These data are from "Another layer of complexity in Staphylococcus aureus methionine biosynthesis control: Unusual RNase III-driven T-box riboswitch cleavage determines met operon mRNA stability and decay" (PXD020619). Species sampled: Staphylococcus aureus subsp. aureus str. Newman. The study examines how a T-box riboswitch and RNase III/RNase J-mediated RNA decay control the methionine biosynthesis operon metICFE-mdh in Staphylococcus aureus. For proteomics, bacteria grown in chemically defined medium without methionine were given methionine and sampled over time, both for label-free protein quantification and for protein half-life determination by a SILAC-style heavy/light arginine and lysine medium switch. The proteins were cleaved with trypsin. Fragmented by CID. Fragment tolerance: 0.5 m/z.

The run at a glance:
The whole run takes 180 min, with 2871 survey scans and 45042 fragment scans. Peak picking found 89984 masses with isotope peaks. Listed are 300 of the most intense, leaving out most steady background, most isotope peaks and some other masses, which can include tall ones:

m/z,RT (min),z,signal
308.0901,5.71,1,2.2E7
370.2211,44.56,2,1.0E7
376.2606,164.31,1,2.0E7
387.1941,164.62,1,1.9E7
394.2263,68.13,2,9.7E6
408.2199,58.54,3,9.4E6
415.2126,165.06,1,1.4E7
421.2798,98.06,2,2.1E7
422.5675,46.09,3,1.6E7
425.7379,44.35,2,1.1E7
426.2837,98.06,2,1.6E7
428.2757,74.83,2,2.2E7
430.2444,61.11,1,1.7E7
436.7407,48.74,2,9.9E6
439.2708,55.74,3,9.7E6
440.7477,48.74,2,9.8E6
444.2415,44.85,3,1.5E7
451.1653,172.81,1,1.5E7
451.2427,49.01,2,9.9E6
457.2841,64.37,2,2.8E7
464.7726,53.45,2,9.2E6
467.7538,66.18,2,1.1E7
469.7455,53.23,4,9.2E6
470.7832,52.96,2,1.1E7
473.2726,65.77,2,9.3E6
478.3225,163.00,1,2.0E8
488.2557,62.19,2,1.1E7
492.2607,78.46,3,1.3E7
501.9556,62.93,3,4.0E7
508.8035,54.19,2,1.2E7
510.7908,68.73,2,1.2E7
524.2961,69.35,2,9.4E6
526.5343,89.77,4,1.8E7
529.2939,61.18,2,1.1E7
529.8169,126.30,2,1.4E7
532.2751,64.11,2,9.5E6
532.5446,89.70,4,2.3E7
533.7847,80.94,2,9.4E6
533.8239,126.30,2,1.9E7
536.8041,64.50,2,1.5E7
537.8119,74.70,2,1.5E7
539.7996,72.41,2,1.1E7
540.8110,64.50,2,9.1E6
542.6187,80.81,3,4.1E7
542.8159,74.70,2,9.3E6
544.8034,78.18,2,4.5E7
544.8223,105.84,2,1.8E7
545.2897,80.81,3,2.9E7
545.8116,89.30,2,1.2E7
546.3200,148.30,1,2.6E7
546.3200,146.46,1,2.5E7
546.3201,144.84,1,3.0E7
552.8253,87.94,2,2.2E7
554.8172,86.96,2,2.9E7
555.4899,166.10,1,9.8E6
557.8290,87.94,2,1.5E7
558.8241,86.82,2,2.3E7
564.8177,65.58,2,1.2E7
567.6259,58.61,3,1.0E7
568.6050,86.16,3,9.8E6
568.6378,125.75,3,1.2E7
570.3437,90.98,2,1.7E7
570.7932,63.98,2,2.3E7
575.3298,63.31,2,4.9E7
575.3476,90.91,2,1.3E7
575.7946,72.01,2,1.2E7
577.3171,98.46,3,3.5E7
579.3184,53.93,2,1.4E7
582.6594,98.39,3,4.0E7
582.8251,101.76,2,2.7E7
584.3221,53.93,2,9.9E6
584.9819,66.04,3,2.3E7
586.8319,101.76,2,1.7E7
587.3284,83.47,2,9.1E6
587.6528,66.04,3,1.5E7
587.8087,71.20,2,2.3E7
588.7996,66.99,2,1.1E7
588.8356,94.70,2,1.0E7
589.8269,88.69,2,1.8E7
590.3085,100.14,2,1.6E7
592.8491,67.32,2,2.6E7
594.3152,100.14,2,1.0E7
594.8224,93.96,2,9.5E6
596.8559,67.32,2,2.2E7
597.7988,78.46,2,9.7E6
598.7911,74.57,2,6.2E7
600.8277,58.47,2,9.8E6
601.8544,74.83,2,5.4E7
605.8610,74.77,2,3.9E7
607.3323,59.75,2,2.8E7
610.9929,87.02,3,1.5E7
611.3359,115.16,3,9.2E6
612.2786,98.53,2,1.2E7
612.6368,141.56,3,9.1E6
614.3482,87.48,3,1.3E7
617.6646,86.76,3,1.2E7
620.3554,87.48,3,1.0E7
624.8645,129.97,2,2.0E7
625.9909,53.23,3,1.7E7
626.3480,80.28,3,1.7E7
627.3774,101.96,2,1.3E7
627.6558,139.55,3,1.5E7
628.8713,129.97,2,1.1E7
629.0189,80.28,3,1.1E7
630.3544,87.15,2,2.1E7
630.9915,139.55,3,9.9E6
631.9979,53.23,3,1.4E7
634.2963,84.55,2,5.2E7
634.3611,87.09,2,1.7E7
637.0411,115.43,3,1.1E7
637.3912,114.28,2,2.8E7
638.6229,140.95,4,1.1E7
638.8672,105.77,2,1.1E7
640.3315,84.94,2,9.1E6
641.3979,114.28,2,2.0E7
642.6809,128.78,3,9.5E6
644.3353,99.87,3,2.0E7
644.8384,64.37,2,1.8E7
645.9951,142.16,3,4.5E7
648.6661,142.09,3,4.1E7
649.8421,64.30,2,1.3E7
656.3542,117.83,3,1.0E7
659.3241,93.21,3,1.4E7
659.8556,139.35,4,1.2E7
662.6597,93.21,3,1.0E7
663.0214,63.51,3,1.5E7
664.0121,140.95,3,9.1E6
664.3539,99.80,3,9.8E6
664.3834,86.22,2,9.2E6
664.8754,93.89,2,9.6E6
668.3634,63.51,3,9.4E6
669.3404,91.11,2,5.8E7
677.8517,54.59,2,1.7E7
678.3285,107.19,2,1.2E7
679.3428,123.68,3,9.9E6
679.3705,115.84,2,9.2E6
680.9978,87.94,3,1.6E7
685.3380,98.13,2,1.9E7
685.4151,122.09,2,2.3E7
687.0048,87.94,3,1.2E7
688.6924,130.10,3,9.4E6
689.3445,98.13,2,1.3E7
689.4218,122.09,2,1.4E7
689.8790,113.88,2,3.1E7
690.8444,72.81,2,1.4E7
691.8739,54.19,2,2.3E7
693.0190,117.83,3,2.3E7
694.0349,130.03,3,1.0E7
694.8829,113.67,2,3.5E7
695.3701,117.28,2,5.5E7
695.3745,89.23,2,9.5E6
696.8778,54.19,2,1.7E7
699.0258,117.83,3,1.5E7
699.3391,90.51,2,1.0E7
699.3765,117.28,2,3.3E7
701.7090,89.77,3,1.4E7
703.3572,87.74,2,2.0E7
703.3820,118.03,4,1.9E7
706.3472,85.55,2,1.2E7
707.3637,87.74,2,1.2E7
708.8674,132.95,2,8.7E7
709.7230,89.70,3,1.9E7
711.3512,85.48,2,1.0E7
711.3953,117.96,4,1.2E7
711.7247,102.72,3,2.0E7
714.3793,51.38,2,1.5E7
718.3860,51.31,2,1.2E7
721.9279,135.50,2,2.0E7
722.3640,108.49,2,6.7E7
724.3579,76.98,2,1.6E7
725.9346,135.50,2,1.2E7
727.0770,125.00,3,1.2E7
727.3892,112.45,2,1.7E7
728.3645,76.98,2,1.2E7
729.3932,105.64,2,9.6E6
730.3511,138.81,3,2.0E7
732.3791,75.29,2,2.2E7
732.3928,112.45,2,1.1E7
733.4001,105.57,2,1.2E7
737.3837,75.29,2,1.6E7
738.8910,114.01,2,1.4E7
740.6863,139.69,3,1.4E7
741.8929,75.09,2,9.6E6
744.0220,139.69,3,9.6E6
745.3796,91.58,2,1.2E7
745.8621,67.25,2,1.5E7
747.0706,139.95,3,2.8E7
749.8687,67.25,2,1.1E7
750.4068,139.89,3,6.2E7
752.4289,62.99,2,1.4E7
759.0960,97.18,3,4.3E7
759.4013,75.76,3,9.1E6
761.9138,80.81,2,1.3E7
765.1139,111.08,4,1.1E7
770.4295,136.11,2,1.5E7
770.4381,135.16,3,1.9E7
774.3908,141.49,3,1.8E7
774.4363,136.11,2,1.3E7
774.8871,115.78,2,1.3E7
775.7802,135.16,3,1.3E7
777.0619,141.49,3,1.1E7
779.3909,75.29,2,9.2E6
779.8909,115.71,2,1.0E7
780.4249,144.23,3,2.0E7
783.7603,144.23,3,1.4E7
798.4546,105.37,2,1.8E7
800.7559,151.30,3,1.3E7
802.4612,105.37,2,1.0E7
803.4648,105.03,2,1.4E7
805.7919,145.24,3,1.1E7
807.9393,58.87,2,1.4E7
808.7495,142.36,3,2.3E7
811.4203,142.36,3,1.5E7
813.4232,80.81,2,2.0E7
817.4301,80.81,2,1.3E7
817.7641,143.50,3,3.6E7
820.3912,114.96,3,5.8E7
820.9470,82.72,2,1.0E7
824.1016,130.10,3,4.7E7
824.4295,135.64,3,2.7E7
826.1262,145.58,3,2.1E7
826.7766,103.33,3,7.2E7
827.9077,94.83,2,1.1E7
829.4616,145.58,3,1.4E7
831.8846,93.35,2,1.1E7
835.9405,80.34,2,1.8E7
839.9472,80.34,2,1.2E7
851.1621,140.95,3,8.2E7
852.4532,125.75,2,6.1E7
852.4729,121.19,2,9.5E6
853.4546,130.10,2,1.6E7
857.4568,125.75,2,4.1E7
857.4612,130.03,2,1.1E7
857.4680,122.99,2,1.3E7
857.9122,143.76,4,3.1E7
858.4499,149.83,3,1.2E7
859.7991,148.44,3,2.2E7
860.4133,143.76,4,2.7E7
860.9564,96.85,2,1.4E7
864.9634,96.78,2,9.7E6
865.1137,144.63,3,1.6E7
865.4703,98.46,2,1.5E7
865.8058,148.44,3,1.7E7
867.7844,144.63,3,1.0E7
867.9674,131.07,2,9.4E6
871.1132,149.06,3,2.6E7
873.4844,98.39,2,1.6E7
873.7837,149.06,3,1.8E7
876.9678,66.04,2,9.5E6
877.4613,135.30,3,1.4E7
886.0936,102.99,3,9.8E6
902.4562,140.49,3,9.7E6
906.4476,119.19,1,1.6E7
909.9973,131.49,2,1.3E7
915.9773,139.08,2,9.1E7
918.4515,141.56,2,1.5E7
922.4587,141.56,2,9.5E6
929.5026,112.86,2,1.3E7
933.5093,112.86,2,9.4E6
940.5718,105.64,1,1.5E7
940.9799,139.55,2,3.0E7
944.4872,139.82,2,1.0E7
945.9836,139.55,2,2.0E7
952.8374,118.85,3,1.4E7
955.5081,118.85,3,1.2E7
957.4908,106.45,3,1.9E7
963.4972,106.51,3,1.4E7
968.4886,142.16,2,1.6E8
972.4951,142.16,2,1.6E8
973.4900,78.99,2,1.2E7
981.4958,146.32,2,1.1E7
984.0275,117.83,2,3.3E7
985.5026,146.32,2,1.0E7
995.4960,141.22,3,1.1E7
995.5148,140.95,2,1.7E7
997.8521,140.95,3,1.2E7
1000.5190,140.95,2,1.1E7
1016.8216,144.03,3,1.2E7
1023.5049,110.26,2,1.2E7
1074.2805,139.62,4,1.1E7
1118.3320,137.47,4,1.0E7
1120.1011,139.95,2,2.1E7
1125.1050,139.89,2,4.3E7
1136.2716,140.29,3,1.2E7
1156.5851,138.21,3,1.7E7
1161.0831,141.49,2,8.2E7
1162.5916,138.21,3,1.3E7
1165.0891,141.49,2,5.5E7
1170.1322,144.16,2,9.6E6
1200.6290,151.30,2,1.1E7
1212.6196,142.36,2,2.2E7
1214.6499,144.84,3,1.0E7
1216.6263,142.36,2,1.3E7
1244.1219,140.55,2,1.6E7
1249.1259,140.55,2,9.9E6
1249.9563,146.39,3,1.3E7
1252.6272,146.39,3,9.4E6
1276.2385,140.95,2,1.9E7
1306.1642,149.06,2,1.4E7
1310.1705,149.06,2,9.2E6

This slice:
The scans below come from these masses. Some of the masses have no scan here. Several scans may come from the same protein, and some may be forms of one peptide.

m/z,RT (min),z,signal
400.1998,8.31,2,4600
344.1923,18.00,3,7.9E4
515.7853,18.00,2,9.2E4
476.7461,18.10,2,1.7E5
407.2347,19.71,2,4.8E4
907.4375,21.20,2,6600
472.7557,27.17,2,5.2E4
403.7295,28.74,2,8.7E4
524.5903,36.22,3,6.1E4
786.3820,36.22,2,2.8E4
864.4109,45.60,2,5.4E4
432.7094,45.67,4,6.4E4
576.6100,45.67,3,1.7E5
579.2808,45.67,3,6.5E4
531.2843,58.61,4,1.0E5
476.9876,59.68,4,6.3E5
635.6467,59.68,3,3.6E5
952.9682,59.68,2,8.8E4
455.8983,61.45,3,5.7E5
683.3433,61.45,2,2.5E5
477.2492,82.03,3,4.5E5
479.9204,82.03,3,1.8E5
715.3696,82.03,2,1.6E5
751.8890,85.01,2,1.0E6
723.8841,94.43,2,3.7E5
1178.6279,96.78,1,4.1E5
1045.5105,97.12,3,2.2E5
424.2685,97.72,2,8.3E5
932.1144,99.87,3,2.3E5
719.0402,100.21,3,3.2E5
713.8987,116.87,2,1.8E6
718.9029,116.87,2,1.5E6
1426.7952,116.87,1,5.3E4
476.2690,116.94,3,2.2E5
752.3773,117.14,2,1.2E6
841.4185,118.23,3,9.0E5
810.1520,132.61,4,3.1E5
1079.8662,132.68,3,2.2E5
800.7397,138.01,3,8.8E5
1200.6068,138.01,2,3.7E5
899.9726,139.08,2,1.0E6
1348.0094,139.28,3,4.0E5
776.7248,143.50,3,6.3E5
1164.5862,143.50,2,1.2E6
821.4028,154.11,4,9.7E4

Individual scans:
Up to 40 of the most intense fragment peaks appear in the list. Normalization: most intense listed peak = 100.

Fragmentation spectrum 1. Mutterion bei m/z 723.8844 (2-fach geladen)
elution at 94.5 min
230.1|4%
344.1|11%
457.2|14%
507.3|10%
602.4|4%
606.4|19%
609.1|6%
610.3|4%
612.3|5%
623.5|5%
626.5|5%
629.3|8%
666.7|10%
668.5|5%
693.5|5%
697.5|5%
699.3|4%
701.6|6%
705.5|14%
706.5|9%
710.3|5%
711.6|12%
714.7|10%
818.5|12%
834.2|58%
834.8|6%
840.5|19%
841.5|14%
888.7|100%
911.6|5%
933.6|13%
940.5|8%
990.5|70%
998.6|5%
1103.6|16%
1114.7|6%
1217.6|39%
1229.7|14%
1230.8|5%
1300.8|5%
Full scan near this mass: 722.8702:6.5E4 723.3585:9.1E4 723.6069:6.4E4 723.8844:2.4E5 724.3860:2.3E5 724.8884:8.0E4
Matched peaks:
507.3	y_4
606.4	y_5
818.5	y_7
933.6	y_8
990.5	y_9
1103.6	y_10
1217.6	y_11
230.1	b_2
344.1	b_3
457.2	b_4
629.3	b_6
841.5	b_8
940.5	b_9
1300.8	b_12
612.3	b_6-NH3
710.3	b_7-H2O
714.7	precursor-H2O²⁺
Sequence: (+57.02)-TANIGDVIVC(+57.02)TVK, weak, 55% / something else, weak, 45%

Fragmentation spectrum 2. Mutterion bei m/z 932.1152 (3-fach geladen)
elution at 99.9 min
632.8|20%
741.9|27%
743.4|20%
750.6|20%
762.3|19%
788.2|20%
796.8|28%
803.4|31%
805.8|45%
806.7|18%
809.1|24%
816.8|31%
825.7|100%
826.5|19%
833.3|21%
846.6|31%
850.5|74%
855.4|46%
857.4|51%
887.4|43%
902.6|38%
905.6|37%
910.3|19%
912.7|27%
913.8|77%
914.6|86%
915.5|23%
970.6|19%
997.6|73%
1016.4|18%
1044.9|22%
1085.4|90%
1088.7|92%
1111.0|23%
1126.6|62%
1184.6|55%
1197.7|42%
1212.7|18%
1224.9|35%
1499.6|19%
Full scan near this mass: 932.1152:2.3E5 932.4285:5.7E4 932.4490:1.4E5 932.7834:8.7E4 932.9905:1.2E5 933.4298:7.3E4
Matched peaks:
743.4	y_6
857.4	y_7
970.6	y_8
1085.4	y_9
1184.6	y_10
1111.0	y_19²⁺
805.8	b_14²⁺
855.4	b_15²⁺
1126.6	b_20²⁺
1016.4	b_9-H2O
796.8	b_14-H2O²⁺
846.6	b_15-H2O²⁺
Sequence: SEQQTMSELK(+8.01)QQALVDINEANDER(+10.01), strong, 90%

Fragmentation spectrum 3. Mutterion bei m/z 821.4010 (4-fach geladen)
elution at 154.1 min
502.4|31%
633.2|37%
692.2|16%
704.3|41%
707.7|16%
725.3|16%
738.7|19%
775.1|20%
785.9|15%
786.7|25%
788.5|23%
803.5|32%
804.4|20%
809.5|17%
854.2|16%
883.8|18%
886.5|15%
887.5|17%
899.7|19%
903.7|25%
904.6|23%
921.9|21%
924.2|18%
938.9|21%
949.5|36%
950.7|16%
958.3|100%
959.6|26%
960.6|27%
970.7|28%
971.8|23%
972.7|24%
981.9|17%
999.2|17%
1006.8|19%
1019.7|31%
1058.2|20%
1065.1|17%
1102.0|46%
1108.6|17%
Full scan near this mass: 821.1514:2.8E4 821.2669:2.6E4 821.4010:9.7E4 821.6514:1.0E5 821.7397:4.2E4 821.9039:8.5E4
Matched peaks:
502.4	y_4
633.2	y_5
704.3	y_6
854.2	y_15²⁺
903.7	y_16²⁺
788.5	b_15²⁺
938.9	b_18²⁺
886.5	y_8-H2O
887.5	y_8-NH3
Sequence: VFQIVDEDGSDSAIVDNALEFLSLAMEPEK selected as M+1, weak, 60% / something else, weak, 40%

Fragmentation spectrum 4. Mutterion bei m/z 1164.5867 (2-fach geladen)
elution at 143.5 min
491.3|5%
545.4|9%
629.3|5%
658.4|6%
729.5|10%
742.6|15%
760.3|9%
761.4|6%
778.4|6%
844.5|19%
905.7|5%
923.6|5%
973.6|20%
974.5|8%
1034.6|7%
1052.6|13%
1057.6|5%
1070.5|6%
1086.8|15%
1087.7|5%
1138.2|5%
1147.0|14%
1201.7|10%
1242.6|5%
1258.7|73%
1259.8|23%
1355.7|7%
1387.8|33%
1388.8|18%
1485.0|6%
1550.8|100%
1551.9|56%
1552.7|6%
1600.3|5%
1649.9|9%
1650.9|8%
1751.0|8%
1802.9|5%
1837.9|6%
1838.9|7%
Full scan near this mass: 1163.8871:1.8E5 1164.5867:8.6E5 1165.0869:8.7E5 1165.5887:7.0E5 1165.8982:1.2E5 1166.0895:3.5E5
Matched peaks:
545.4	y_5
658.4	y_6
729.5	y_7
844.5	y_8
973.6	y_9
1086.8	y_10
1201.7	y_11
1258.7	y_12
1387.8	y_13
1550.8	y_14
1649.9	y_15
1751.0	y_16
1837.9	y_17
1057.6	y_19²⁺
491.3	b_4
778.4	b_7
1070.5	b_9
1242.6	b_11
1355.7	b_12
1485.0	b_13
923.6	b_8-H2O
1052.6	b_9-H2O
974.5	y_9 isotope
1087.7	y_10 isotope
1259.8	y_12 isotope
1388.8	y_13 isotope
1551.9	y_14 isotope
1650.9	y_15 isotope
1838.9	y_17 isotope
Sequence: LTYLSTVYEGDLEDALEALGR, very strong, 99%

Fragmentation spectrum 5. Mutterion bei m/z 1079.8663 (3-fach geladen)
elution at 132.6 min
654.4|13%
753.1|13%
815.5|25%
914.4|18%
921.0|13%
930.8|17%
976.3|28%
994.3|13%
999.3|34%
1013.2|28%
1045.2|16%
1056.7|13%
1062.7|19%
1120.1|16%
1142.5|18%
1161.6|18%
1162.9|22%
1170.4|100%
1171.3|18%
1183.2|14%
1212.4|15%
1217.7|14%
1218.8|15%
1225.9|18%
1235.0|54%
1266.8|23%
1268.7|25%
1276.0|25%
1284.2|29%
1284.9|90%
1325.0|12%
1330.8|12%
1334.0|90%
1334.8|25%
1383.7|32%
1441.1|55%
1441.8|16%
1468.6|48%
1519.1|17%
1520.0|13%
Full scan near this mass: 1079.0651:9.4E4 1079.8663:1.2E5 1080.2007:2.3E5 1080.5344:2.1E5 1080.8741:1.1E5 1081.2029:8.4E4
Matched peaks:
815.5	y_8
914.4	y_9
1266.8	y_13
930.8	y_18²⁺
999.3	y_19²⁺
1170.4	y_23²⁺
1235.0	y_24²⁺
1284.2	y_25²⁺
1334.0	y_26²⁺
1383.7	y_27²⁺
1441.1	y_28²⁺
994.3	y_29³⁺
1519.1	y_30²⁺
1013.2	y_30³⁺
921.0	b_18²⁺
1162.9	b_23²⁺
1212.4	b_24²⁺
1268.7	b_25²⁺
1468.6	b_29²⁺
1225.9	y_24-H2O²⁺
654.4	b_7-NH3
1056.7	y_20²⁺ or b_21-H2O²⁺
Sequence: NSGVDVVVEGIGDHGLEYMTGGHVINLGDVGK, very strong, 99%

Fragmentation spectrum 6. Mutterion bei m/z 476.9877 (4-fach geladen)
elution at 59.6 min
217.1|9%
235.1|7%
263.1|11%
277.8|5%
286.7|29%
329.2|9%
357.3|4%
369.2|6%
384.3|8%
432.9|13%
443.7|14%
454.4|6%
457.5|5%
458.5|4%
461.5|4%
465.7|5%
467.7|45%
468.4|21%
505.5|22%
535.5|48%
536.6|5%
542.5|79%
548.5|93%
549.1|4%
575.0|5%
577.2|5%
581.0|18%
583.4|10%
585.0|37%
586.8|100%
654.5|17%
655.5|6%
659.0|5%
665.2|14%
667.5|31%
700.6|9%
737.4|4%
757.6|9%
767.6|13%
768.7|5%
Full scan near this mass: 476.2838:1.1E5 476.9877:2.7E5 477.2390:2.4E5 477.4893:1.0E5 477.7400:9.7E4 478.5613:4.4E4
Matched peaks:
329.2	y_3
457.5	y_4
286.7	y_5²⁺
535.5	y_9²⁺
585.0	y_10²⁺
665.2	y_11²⁺
443.7	y_11³⁺
700.6	y_12²⁺
467.7	y_12³⁺
757.6	y_13²⁺
505.5	y_13³⁺
548.5	y_14³⁺
586.8	y_15³⁺
263.1	b_2
577.2	b_5
737.4	b_6
667.5	b_11²⁺
235.1	a_2
Sequence: FDENAC(+57.02)VIIRDDKGPR, very strong, 99%

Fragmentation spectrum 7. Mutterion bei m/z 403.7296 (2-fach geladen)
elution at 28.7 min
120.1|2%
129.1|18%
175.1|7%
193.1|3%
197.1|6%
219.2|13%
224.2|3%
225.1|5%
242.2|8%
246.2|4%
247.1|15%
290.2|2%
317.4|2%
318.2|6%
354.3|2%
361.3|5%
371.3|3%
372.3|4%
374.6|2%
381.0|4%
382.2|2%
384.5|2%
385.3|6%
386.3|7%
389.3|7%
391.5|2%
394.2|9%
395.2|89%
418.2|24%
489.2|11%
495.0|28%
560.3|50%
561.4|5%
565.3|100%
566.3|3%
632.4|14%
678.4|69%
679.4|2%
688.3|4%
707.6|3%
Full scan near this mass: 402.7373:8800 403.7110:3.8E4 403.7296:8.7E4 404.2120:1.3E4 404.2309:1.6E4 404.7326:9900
Matched peaks:
175.1	y_1
290.2	y_2
418.2	y_4
565.3	y_5
678.4	y_6
242.2	b_2
389.3	b_3
632.4	b_6
224.2	b_2-H2O
225.1	b_2-NH3
371.3	b_3-H2O
372.3	b_3-NH3
395.2	precursor-H2O²⁺
120.1	imm. F
566.3	y_5 isotope
679.4	y_6 isotope
Sequence: KLFGADR, very strong, 99%

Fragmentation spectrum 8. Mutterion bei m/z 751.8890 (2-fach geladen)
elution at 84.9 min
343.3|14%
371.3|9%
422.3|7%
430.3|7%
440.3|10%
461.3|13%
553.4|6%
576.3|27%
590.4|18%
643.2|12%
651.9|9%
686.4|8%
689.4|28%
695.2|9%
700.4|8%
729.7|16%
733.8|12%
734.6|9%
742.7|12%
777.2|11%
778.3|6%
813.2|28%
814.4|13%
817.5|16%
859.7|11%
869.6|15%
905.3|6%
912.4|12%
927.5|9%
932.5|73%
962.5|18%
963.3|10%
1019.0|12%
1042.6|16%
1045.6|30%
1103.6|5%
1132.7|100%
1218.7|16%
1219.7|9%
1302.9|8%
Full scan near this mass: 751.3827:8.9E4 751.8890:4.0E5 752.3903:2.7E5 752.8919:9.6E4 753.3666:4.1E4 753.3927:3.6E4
Matched peaks:
461.3	y_4
576.3	y_5
689.4	y_6
817.5	y_7
932.5	y_8
1045.6	y_9
1132.7	y_10
1302.9	y_12
651.9	y_12²⁺
371.3	b_4
686.4	b_7
927.5	b_9
1042.6	b_10
440.3	b_5-H2O
553.4	b_6-H2O
343.3	a_4
430.3	a_5
Sequence: LSGISIDQIDAENK, very strong, 99%

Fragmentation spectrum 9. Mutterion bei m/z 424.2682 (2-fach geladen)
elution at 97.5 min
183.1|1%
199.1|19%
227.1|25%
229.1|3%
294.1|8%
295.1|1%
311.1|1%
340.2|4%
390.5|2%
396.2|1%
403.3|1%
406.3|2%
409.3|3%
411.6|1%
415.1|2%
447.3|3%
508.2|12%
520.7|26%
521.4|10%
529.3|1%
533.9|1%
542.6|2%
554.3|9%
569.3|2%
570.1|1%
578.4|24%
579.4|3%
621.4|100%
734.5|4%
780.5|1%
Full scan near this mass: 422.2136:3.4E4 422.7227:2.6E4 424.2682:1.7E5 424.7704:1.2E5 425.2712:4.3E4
Matched peaks:
294.1	y_2
409.3	y_3
508.2	y_4
621.4	y_5
734.5	y_6
227.1	b_2
340.2	b_3
554.3	b_5
199.1	a_2
Sequence: LLLVDFK, very strong, 99%

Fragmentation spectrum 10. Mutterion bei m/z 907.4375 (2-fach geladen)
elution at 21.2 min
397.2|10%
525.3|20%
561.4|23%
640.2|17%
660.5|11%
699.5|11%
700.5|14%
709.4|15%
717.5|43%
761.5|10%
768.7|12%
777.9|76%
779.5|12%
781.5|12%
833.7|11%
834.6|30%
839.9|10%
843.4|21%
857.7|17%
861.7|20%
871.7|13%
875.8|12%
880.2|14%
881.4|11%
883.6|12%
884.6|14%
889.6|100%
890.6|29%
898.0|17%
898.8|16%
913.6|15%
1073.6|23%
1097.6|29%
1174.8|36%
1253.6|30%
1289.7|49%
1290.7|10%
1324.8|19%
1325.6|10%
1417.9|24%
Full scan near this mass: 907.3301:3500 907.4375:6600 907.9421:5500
Matched peaks:
561.4	y_5
660.5	y_6
717.5	y_7
913.6	y_9
1073.6	y_10
1174.8	y_11
1289.7	y_12
1417.9	y_13
709.4	y_13²⁺
397.2	b_3
525.3	b_4
640.2	b_5
1097.6	b_9
1253.6	b_11
1324.8	b_12
834.6	b_15²⁺
699.5	y_7-H2O
883.6	b_7-H2O
700.5	y_13-H2O²⁺ or y_7-NH3
898.8	precursor-H2O²⁺
1290.7	y_12 isotope
1325.6	b_12 isotope
Sequence: VC(+57.02)HKDTC(+57.02)PVGVATQNK, very strong, 99%

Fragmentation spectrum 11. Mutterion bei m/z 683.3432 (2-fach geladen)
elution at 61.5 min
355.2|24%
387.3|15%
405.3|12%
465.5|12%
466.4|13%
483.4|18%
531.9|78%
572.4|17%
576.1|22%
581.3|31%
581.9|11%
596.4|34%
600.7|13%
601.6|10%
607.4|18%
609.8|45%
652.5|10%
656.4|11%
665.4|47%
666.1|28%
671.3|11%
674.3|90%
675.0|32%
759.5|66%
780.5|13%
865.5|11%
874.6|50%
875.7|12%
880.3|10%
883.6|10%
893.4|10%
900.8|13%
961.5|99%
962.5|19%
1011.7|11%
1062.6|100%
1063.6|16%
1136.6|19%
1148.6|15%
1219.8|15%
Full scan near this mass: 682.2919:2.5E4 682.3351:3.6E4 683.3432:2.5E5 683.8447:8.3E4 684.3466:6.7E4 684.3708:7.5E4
Matched peaks:
355.2	y_3
483.4	y_4
596.4	y_5
759.5	y_6
874.6	y_7
961.5	y_8
1062.6	y_9
531.9	y_9²⁺
581.3	y_10²⁺
609.8	y_11²⁺
405.3	b_4
607.4	b_6
883.6	b_8
1011.7	b_9
1148.6	b_10
1219.8	b_11
466.4	y_4-NH3
572.4	y_10-H2O²⁺
387.3	b_4-H2O
865.5	b_8-H2O
674.3	precursor-H2O²⁺
875.7	y_7 isotope
962.5	y_8 isotope
1063.6	y_9 isotope
Sequence: FGVTSDYLQHAK, very strong, 99%

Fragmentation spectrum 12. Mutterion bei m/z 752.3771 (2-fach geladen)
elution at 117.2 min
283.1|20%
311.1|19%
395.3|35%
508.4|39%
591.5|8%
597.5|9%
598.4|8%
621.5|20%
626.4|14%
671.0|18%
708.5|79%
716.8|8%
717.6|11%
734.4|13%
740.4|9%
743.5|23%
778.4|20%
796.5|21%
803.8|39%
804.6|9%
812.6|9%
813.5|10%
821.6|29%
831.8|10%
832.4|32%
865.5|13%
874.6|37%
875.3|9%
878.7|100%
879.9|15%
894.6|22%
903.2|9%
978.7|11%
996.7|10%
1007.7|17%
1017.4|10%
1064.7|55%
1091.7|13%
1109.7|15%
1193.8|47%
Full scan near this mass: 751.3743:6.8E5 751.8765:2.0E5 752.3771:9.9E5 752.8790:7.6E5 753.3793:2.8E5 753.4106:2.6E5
Matched peaks:
395.3	y_3
508.4	y_4
621.5	y_5
708.5	y_6
821.6	y_7
878.7	y_8
1007.7	y_9
1064.7	y_10
1193.8	y_11
597.5	y_11²⁺
671.0	y_12²⁺
311.1	b_2
626.4	b_5
796.5	b_7
996.7	b_9
1109.7	b_10
778.4	b_7-H2O
865.5	b_8-H2O
1091.7	b_10-H2O
283.1	a_2
743.5	precursor-H2O²⁺
Sequence: YFEGEGLSILGYR, very strong, 99%

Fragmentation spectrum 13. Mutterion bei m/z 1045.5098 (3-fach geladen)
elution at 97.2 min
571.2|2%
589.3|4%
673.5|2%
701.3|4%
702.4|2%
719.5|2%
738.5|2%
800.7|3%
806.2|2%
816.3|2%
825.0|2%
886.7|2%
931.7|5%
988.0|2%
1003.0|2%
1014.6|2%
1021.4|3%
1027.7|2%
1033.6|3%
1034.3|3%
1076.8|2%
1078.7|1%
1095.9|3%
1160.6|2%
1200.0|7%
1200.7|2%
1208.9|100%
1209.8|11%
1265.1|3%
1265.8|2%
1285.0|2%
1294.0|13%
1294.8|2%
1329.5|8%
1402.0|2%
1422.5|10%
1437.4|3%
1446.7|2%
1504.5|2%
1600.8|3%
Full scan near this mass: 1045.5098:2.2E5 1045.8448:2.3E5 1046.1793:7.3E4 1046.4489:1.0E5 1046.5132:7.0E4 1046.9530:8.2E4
Matched peaks:
1076.8	y_11
825.0	y_16²⁺
988.0	y_19²⁺
1095.9	y_21²⁺
1208.9	y_23²⁺
806.2	y_23³⁺
1265.1	y_24²⁺
1422.5	y_28²⁺
589.3	b_6-NH3
701.3	b_7-H2O
1437.4	b_28-H2O²⁺
1294.0	y_25²⁺ or b_25²⁺
1329.5	y_26²⁺ or b_26²⁺
Sequence: QYGEAGLPENTINVYTNGHAGQSLAAYAPK, strong, 90%

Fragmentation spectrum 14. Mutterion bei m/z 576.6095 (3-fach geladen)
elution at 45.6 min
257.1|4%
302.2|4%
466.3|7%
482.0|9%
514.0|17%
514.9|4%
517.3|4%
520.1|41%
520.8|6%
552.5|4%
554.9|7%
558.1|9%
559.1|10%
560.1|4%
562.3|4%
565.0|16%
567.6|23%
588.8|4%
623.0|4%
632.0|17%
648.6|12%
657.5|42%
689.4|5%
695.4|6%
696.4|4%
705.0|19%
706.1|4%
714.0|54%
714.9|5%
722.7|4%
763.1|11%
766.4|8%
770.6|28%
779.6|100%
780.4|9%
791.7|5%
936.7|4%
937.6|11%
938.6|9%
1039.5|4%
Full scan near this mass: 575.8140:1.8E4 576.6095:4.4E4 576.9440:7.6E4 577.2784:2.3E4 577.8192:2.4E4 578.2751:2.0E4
Matched peaks:
466.3	y_4
695.4	y_6
766.4	y_7
1039.5	y_10
588.8	y_11²⁺
657.5	y_12²⁺
714.0	y_13²⁺
779.6	y_14²⁺
558.1	y_15³⁺
302.2	b_3
552.5	b_5
689.4	b_6
482.0	b_9²⁺
517.3	b_10²⁺
632.0	b_12²⁺
763.1	b_14²⁺
791.7	b_15²⁺
648.6	y_12-H2O²⁺
770.6	y_14-H2O²⁺
520.1	y_10²⁺ or y_14³⁺
Sequence: GLMIHHTGDANDYVGK, very strong, 99%

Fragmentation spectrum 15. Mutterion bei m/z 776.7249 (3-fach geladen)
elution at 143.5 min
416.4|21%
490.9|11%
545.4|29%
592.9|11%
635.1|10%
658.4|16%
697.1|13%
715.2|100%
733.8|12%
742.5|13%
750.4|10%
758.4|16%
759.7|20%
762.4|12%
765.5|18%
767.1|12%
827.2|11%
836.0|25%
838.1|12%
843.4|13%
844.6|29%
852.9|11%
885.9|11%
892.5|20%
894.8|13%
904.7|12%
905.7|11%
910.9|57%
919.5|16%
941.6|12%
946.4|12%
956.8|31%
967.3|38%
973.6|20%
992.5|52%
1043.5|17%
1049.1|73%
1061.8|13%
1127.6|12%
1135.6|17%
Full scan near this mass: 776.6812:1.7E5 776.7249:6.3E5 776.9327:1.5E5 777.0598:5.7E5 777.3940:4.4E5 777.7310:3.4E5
The same neutral mass as scan 4, at another charge and at about the same time. Shared peaks include that scan's y_5, y_6, y_8 and y_9.
Matched peaks:
416.4	y_4
545.4	y_5
658.4	y_6
844.6	y_8
973.6	y_9
919.5	y_17²⁺
941.6	b_8
1127.6	b_10
836.0	b_15²⁺
892.5	b_16²⁺
956.8	b_17²⁺
992.5	b_18²⁺
1049.1	b_19²⁺
827.2	b_15-H2O²⁺
Sequence: LTYLSTVYEGDLEDALEALGR, strong, 90%

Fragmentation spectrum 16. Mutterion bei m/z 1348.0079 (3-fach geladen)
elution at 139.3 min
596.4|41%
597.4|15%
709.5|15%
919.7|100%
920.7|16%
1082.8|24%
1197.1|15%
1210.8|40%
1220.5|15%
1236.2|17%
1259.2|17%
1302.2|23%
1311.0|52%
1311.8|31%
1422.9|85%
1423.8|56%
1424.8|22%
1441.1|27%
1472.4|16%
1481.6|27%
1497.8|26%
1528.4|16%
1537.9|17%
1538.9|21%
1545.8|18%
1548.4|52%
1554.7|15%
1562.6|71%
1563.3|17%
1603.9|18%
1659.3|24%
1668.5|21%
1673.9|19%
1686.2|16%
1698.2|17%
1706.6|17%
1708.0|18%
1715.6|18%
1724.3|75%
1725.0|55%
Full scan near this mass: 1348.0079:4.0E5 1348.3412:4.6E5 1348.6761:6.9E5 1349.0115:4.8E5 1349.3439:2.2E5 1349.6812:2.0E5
Matched peaks:
596.4	y_5
709.5	y_6
919.7	y_8
1082.8	y_9
1210.8	y_10
1422.9	y_12
1537.9	y_13
1708.0	y_15
1441.1	y_26²⁺
1497.8	y_27²⁺
1311.0	b_24²⁺
1562.6	b_28²⁺
1538.9	y_28-H2O²⁺
597.4	y_5 isotope
920.7	y_8 isotope
1423.8	y_12 isotope
Sequence: LSTNEQFQTLITSGHSEFNLSGLDPDQYPLLPQVSR(+10.01), strong, 90%

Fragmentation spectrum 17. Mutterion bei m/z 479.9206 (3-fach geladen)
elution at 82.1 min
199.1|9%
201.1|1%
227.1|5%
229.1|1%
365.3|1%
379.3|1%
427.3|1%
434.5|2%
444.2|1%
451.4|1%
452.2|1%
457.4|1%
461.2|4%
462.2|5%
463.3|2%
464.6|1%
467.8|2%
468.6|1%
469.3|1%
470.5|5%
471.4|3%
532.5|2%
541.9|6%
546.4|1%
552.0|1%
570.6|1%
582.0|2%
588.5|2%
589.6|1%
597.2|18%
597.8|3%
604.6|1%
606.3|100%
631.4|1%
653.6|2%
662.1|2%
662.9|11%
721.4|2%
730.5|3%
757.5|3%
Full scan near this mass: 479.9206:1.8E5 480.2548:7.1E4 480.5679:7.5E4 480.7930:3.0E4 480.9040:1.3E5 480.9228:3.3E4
Matched peaks:
541.9	y_9²⁺
606.3	y_10²⁺
662.9	y_11²⁺
227.1	b_2
597.2	y_10-H2O²⁺
199.1	a_2
Sequence: LIETLFGEDQHK(+8.01), very strong, 99%

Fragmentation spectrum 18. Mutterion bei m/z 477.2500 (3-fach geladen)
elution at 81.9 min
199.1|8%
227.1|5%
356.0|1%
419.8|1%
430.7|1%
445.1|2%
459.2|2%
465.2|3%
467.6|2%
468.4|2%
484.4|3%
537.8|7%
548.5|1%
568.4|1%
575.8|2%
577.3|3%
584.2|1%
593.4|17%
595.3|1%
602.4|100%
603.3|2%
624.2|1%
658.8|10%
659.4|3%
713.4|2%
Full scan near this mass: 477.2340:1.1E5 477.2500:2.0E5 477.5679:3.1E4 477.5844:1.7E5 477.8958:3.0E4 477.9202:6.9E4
Compared with scan 17, the neutral mass is about 8.01 Da lighter. Recurring here: scan 17's b_2. Shifted by that mass, divided by the ion's charge: scan 17's y_9²⁺ to 537.8, y_10²⁺ to 602.4, y_11²⁺ to 658.8.
Matched peaks:
537.8	y_9²⁺
602.4	y_10²⁺
658.8	y_11²⁺
227.1	b_2
593.4	y_10-H2O²⁺
199.1	a_2
Sequence: LIETLFGEDQHK, strong, 90%

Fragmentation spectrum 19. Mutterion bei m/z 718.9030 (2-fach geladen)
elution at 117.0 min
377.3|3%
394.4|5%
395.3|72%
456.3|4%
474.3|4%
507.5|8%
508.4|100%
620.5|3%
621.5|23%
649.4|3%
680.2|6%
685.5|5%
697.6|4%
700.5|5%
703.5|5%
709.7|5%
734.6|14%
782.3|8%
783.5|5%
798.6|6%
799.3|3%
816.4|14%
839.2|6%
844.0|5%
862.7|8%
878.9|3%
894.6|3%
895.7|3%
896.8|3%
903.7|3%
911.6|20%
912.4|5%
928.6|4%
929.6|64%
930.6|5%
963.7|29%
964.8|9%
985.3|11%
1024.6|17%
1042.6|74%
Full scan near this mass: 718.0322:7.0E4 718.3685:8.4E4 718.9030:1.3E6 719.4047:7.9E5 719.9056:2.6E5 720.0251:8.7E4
Matched peaks:
395.3	y_3
508.4	y_4
621.5	y_5
734.6	y_6
862.7	y_7
963.7	y_8
474.3	b_5
703.5	b_7
816.4	b_8
929.6	b_9
1042.6	b_10
377.3	y_3-H2O
456.3	b_5-H2O
685.5	b_7-H2O
798.6	b_8-H2O
911.6	b_9-H2O
1024.6	b_10-H2O
930.6	b_9 isotope
964.8	y_8 isotope
Sequence: GDDSVTQLILPIR(+10.01), very strong, 99%

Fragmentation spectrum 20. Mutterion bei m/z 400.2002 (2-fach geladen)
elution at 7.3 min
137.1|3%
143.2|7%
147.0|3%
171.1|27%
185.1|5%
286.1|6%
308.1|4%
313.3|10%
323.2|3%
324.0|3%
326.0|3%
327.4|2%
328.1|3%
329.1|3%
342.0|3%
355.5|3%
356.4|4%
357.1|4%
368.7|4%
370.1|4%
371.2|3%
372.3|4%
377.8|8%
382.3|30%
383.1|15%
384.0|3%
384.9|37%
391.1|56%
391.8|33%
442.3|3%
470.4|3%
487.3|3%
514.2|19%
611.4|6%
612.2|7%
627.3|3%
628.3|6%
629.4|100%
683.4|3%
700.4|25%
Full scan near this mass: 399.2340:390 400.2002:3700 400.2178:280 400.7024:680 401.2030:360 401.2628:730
Matched peaks:
185.1	y_1
313.3	y_3
514.2	y_5
629.4	y_6
700.4	y_7
171.1	b_2
286.1	b_3
487.3	b_5
611.4	y_6-H2O
612.2	y_6-NH3
143.2	a_2
382.3	b_4-H2O or y_4-H2O
391.1	precursor-H2O²⁺
Sequence: VADNSGAR(+10.01), very strong, 99%

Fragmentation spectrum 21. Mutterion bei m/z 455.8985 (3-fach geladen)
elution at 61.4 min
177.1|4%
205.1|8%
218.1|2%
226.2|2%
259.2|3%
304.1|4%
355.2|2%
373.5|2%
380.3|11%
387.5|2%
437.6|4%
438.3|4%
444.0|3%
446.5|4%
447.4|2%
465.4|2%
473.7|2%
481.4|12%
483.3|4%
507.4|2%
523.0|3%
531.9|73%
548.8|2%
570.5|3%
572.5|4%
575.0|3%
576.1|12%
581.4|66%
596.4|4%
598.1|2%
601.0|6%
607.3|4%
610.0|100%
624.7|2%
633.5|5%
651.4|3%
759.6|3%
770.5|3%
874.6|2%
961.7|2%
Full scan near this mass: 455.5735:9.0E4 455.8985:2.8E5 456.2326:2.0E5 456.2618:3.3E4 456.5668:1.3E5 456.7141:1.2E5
The same neutral mass as scan 11, at another charge and at about the same time. The peaks in common include scan 11's y_3, y_4, y_5, y_6, y_7, y_9²⁺, y_10²⁺ and y_11²⁺.
Matched peaks:
218.1	y_2
355.2	y_3
483.3	y_4
596.4	y_5
759.6	y_6
380.3	y_6²⁺
874.6	y_7
481.4	y_8²⁺
531.9	y_9²⁺
581.4	y_10²⁺
610.0	y_11²⁺
205.1	b_2
607.3	b_6
770.5	b_7
575.0	b_10²⁺
177.1	a_2
Sequence: FGVTSDYLQHAK, very strong, 99%

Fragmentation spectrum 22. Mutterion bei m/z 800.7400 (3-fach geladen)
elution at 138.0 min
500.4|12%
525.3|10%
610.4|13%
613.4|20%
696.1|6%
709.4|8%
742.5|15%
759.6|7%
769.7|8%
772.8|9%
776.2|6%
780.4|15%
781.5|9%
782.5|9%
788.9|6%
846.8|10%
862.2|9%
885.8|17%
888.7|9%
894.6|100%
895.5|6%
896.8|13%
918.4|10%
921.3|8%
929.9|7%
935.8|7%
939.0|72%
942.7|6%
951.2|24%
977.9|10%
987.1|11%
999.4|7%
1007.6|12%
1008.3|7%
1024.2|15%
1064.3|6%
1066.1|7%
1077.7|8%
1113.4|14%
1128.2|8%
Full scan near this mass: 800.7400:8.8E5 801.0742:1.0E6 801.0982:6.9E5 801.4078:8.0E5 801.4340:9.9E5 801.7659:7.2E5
Matched peaks:
759.6	y_7
888.7	y_8
894.6	y_15²⁺
951.2	y_16²⁺
500.4	b_5
613.4	b_6
742.5	y_7-NH3
Sequence: AAMLLIPEPWLYNEANDANVR, strong, 90%

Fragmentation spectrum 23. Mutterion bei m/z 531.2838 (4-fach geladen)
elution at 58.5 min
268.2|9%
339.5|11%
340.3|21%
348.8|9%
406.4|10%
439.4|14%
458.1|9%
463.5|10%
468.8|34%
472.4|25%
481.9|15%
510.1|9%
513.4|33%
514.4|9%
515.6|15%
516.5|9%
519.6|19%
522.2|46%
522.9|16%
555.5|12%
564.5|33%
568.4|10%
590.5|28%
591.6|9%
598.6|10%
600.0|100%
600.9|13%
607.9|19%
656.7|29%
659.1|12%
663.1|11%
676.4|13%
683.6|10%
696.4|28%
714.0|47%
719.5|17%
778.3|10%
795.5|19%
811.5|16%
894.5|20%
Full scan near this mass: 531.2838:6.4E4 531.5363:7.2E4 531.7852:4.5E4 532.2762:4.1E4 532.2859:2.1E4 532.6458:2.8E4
Matched peaks:
439.4	y_3
568.4	y_4
696.4	y_5
348.8	y_5²⁺
811.5	y_6
406.4	y_6²⁺
659.1	y_11²⁺
468.8	y_12³⁺
719.5	b_6
472.4	b_8²⁺
564.5	b_10²⁺
600.0	b_11²⁺
714.0	b_13²⁺
778.3	b_14²⁺
555.5	b_10-H2O²⁺
590.5	b_5 or y_10²⁺
656.7	b_12²⁺ or b_17³⁺
Sequence: R(+10.01)PVLNESHLAAIDQEHFK(+8.01), weak, 50% / R(+10.01)PVLNESHIAAIDQEHFK(+8.01), weak, 50%
The sequence fits with Ile and with Leu.

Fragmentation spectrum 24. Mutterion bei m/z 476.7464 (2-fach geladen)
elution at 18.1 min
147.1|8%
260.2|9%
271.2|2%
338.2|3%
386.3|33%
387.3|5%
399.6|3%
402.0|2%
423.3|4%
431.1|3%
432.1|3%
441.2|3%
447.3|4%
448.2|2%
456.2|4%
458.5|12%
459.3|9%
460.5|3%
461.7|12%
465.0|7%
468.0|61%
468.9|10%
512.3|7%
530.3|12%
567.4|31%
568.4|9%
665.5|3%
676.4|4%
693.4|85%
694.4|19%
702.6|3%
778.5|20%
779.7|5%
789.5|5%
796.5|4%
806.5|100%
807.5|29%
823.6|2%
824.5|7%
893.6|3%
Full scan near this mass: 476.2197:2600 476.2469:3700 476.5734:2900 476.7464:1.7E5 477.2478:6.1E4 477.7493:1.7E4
Matched peaks:
147.1	y_1
260.2	y_2
423.3	y_3
567.4	y_5
796.5	y_7
271.2	b_2
386.3	b_3
530.3	b_5
693.4	b_6
806.5	b_7
512.3	b_5-H2O
676.4	b_6-NH3
789.5	b_7-NH3
778.5	y_7-H2O or a_7
468.0	precursor-H2O²⁺
387.3	b_3 isotope
568.4	y_5 isotope
694.4	b_6 isotope
807.5	b_7 isotope
Sequence: RNDGSYIK, very strong, 99%

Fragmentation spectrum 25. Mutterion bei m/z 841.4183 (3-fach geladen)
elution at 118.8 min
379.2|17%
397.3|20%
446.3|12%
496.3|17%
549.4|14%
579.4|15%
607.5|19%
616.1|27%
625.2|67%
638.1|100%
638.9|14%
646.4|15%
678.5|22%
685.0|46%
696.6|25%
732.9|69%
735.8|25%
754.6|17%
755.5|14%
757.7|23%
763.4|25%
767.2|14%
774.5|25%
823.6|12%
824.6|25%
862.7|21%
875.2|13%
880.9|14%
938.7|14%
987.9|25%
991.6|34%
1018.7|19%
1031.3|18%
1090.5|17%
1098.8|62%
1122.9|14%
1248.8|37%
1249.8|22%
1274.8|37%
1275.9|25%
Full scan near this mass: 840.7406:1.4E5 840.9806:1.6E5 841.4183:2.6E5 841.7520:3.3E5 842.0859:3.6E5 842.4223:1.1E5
Matched peaks:
549.4	y_4
763.4	y_6
862.7	y_7
991.6	y_8
1090.5	y_9
1274.8	y_11
638.1	y_11²⁺
875.2	y_15²⁺
774.5	b_6
1018.7	b_8
1248.8	b_10
625.2	b_10²⁺
880.9	b_15²⁺
987.9	b_17²⁺
1031.3	b_18²⁺
616.1	b_10-H2O²⁺
757.7	b_13-H2O²⁺
1249.8	b_10 isotope
1275.9	y_11 isotope
Sequence: LR(+10.01)PSYFPFTEPSVEVDVSC(+57.02)FK(+8.01), strong, 90%

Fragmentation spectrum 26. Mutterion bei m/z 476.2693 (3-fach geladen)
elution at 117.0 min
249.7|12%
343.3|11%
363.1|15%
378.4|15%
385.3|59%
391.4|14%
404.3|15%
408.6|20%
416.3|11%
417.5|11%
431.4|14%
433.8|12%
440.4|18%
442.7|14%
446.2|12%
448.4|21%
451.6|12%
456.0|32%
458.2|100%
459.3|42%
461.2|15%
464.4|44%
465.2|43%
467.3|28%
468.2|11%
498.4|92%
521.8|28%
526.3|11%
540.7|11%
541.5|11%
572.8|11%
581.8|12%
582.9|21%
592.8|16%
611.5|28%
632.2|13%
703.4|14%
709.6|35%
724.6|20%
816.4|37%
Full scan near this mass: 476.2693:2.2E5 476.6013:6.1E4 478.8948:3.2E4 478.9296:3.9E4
Against scan 19, this peptide measures about 10.01 Da lighter. Recurring here: that scan's b_7 and b_8. Moved by the same mass: that scan's y_3 to 385.3, y_4 to 498.4, y_5 to 611.5, y_6 to 724.6.
Matched peaks:
385.3	y_3
498.4	y_4
249.7	y_4²⁺
611.5	y_5
724.6	y_6
363.1	y_6²⁺
703.4	b_7
816.4	b_8
521.8	b_10²⁺
343.3	b_7-H2O²⁺
446.2	a_5
Sequence: GDDSVTQLILPIR, strong, 90%

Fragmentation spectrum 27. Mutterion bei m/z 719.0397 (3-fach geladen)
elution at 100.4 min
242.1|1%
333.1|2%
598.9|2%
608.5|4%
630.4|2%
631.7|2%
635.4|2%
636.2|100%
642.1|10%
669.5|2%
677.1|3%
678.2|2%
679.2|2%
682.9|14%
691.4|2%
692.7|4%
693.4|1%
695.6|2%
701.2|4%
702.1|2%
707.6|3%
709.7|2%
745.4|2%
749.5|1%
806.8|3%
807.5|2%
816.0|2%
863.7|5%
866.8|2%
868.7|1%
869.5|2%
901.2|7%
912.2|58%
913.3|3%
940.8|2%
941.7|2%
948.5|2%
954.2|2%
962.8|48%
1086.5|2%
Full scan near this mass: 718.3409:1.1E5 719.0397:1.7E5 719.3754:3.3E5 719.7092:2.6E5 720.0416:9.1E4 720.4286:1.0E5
Matched peaks:
635.4	y_11²⁺
692.7	y_12²⁺
806.8	y_14²⁺
863.7	y_15²⁺
912.2	y_16²⁺
608.5	y_16³⁺
962.8	y_17²⁺
642.1	y_17³⁺
695.6	y_18³⁺
636.2	y_17-H2O³⁺
Sequence: AC(+57.02)TPIDIDQVEPVSDIVKR, very strong, 99%

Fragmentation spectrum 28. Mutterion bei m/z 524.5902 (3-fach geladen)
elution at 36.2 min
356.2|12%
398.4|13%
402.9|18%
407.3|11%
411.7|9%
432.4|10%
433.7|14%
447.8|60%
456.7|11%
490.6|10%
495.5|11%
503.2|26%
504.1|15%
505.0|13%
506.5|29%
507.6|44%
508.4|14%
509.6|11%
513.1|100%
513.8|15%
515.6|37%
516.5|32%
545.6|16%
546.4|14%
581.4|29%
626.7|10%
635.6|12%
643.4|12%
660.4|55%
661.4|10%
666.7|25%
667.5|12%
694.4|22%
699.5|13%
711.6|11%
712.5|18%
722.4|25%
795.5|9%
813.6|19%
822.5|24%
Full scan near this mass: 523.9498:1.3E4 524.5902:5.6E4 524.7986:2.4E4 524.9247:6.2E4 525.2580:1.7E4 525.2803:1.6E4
Matched peaks:
432.4	y_3
660.4	y_5
712.5	b_6
813.6	b_7
407.3	b_7²⁺
513.8	b_9²⁺
635.6	b_11²⁺
643.4	y_5-NH3
447.8	b_8-H2O²⁺
699.5	b_12²⁺ or y_12-H2O²⁺
661.4	y_5 isotope
Sequence: RYTGSFTVNNEQR, very strong, 99%

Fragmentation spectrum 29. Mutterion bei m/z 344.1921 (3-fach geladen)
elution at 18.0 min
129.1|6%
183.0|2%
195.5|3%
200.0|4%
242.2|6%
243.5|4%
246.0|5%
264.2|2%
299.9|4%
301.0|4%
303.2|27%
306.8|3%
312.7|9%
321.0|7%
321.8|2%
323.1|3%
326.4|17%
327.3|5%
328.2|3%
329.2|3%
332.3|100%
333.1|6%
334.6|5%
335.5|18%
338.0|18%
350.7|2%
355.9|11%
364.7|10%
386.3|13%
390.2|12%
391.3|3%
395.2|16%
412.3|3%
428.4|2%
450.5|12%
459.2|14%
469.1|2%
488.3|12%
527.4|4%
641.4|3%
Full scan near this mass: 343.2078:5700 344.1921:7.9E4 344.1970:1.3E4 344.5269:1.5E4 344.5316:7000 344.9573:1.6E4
Matched peaks:
303.2	y_3
390.2	y_4
459.2	y_9²⁺
242.2	b_2
412.3	b_4
527.4	b_5
264.2	b_5²⁺
641.4	b_6
364.7	b_7²⁺
386.3	y_8-H2O²⁺
450.5	y_9-H2O²⁺
355.9	b_7-H2O²⁺
395.2	y_8²⁺ or b_4-NH3
391.3	y_4 isotope
Sequence: LKVADNSGAR, very strong, 99%

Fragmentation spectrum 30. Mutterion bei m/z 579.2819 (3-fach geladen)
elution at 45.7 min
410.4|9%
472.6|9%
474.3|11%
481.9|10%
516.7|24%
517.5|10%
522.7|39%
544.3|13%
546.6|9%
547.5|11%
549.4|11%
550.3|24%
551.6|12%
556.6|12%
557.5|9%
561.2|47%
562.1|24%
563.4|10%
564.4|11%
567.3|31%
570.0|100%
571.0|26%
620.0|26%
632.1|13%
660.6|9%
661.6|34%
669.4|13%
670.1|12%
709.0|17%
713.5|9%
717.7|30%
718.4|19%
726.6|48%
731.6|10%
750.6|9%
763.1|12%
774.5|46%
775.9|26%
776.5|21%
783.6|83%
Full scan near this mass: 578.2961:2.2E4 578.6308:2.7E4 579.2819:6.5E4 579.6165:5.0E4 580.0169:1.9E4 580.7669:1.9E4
Against scan 14, the neutral mass is about 8.02 Da heavier. Recurring here: scan 14's b_9²⁺, b_12²⁺ and b_14²⁺. Shifted by that mass, divided by the ion's charge: that scan's y_4 to 474.3, y_7 to 774.5, y_12²⁺ to 661.6, y_14²⁺ to 783.6.
Matched peaks:
474.3	y_4
774.5	y_7
661.6	y_12²⁺
783.6	y_14²⁺
522.7	y_14³⁺
481.9	b_9²⁺
632.1	b_12²⁺
713.5	b_13²⁺
763.1	b_14²⁺
Sequence: GLMIHHTGDANDYVGK(+8.01), very strong, 99%

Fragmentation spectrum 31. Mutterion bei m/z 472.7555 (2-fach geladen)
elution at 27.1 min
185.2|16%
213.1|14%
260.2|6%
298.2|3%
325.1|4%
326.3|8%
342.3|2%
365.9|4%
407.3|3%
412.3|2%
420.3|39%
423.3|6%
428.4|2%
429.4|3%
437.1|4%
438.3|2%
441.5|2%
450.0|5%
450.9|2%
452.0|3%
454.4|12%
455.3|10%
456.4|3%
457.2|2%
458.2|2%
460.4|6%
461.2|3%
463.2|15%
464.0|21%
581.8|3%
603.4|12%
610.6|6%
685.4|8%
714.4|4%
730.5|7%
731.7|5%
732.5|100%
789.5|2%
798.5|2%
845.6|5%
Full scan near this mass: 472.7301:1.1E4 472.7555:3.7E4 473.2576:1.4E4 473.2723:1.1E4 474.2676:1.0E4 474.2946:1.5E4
Matched peaks:
260.2	y_2
603.4	y_5
732.5	y_6
845.6	y_7
423.3	y_7²⁺
213.1	b_2
342.3	b_3
685.4	b_6
798.5	b_7
714.4	y_6-H2O
185.2	a_2
464.0	precursor-H2O²⁺
Sequence: VIENNDLK, very strong, 99%

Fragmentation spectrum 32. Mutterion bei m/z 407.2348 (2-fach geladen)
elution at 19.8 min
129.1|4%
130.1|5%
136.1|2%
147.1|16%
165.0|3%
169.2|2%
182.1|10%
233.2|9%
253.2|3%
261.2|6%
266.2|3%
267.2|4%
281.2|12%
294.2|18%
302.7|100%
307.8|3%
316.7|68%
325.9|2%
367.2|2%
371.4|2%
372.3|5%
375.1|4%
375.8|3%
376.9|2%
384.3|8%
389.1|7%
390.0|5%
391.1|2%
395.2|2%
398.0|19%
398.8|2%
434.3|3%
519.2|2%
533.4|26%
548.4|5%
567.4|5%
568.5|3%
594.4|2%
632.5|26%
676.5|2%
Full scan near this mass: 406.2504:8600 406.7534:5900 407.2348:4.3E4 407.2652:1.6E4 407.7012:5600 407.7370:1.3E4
Matched peaks:
182.1	y_1
281.2	y_2
548.4	y_5
676.5	y_6
266.2	b_2
434.3	b_4
533.4	b_5
632.5	b_6
316.7	b_6²⁺
136.1	imm. Y
Sequence: HKPAVVY, moderate, 75% / something else, very weak, 25%

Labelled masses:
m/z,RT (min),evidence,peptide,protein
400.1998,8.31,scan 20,VADNSGAR(+10.01),rplN
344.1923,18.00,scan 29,LKVADNSGAR,rplN
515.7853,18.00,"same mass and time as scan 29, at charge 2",LKVADNSGAR,rplN
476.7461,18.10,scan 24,RNDGSYIK,rplN
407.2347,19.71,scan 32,HKPAVVY (uncertain),"gltB, if the peptide is right"
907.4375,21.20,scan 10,VC(+57.02)HKDTC(+57.02)PVGVATQNK,gltB
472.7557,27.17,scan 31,VIENNDLK,gltB
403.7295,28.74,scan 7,KLFGADR,pheS
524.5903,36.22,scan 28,RYTGSFTVNNEQR,gltB
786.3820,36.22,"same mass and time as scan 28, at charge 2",RYTGSFTVNNEQR,gltB
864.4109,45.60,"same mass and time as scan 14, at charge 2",GLMIHHTGDANDYVGK,gltB
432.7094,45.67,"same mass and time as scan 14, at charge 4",GLMIHHTGDANDYVGK,gltB
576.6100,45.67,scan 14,GLMIHHTGDANDYVGK,gltB
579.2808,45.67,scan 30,GLMIHHTGDANDYVGK(+8.01),gltB
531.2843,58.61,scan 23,R(+10.01)PVLNESHLAAIDQEHFK(+8.01) (I or L uncertain),gltB
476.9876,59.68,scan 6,FDENAC(+57.02)VIIRDDKGPR,rplN
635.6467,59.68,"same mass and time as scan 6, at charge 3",FDENAC(+57.02)VIIRDDKGPR,rplN
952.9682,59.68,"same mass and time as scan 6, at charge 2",FDENAC(+57.02)VIIRDDKGPR,rplN
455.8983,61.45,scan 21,FGVTSDYLQHAK,gltB
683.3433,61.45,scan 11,FGVTSDYLQHAK,gltB
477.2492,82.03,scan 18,LIETLFGEDQHK,gltB
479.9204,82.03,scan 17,LIETLFGEDQHK(+8.01),gltB
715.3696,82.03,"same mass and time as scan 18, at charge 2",LIETLFGEDQHK,gltB
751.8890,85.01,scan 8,LSGISIDQIDAENK,gltB
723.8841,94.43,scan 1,(+57.02)-TANIGDVIVC(+57.02)TVK (uncertain),"rplN, if the peptide is right"
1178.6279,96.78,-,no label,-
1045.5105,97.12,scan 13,QYGEAGLPENTINVYTNGHAGQSLAAYAPK,gltB
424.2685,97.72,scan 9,LLLVDFK,gltB
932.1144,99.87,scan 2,SEQQTMSELK(+8.01)QQALVDINEANDER(+10.01),pheS
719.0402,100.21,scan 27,AC(+57.02)TPIDIDQVEPVSDIVKR,gltB
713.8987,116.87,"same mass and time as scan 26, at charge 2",GDDSVTQLILPIR,dnaN
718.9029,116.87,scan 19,GDDSVTQLILPIR(+10.01),dnaN
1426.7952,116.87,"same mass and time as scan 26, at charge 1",GDDSVTQLILPIR,dnaN
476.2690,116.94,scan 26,GDDSVTQLILPIR,dnaN
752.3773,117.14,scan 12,YFEGEGLSILGYR,gltB
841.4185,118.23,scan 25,LR(+10.01)PSYFPFTEPSVEVDVSC(+57.02)FK(+8.01),pheS
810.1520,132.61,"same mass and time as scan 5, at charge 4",NSGVDVVVEGIGDHGLEYMTGGHVINLGDVGK,gltB
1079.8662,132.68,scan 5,NSGVDVVVEGIGDHGLEYMTGGHVINLGDVGK,gltB
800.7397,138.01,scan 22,AAMLLIPEPWLYNEANDANVR,gltB
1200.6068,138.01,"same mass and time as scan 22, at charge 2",AAMLLIPEPWLYNEANDANVR,gltB
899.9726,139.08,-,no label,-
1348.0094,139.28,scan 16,LSTNEQFQTLITSGHSEFNLSGLDPDQYPLLPQVSR(+10.01),dnaN
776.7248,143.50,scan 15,LTYLSTVYEGDLEDALEALGR,gltB
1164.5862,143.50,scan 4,LTYLSTVYEGDLEDALEALGR,gltB
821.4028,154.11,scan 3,VFQIVDEDGSDSAIVDNALEFLSLAMEPEK selected as M+1 (uncertain),"gltB, if the peptide is right"

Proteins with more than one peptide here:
- Scans 2, 7 and 25: 3 peptides of Phenylalanine--tRNA ligase alpha subunit (pheS, A6QG39). These scans cover residues 2-25, 239-245 and 249-269 of its 352 residues.
- Scans 4, 5, 8, 9, 10, 11, 12, 13, 14, 15, 17, 18, 21, 22, 23, 27, 28, 30 and 31: 15 peptides of Glutamate synthase, large subunit (gltB, A0A0H3KEH4). These scans cover residues 112-124, 263-274, 305-325, 401-407, 411-418, 555-593, 748-761, 831-849, 912-923, 1104-1119, 1225-1237, 1250-1295 and 1344-1375 of its 1499 residues. Scans 3 and 32 may belong here too.
- Scans 6, 20, 24 and 29: 4 peptides of Large ribosomal subunit protein uL14 (rplN, A6QJ82). These scans cover residues 8-17 and 71-94 of its 122 residues. Scan 1 may belong here too.
- Scans 16, 19 and 26: 2 peptides of Beta sliding clamp (dnaN, P0A024). These scans cover residues 97-132 and 363-375 of its 377 residues.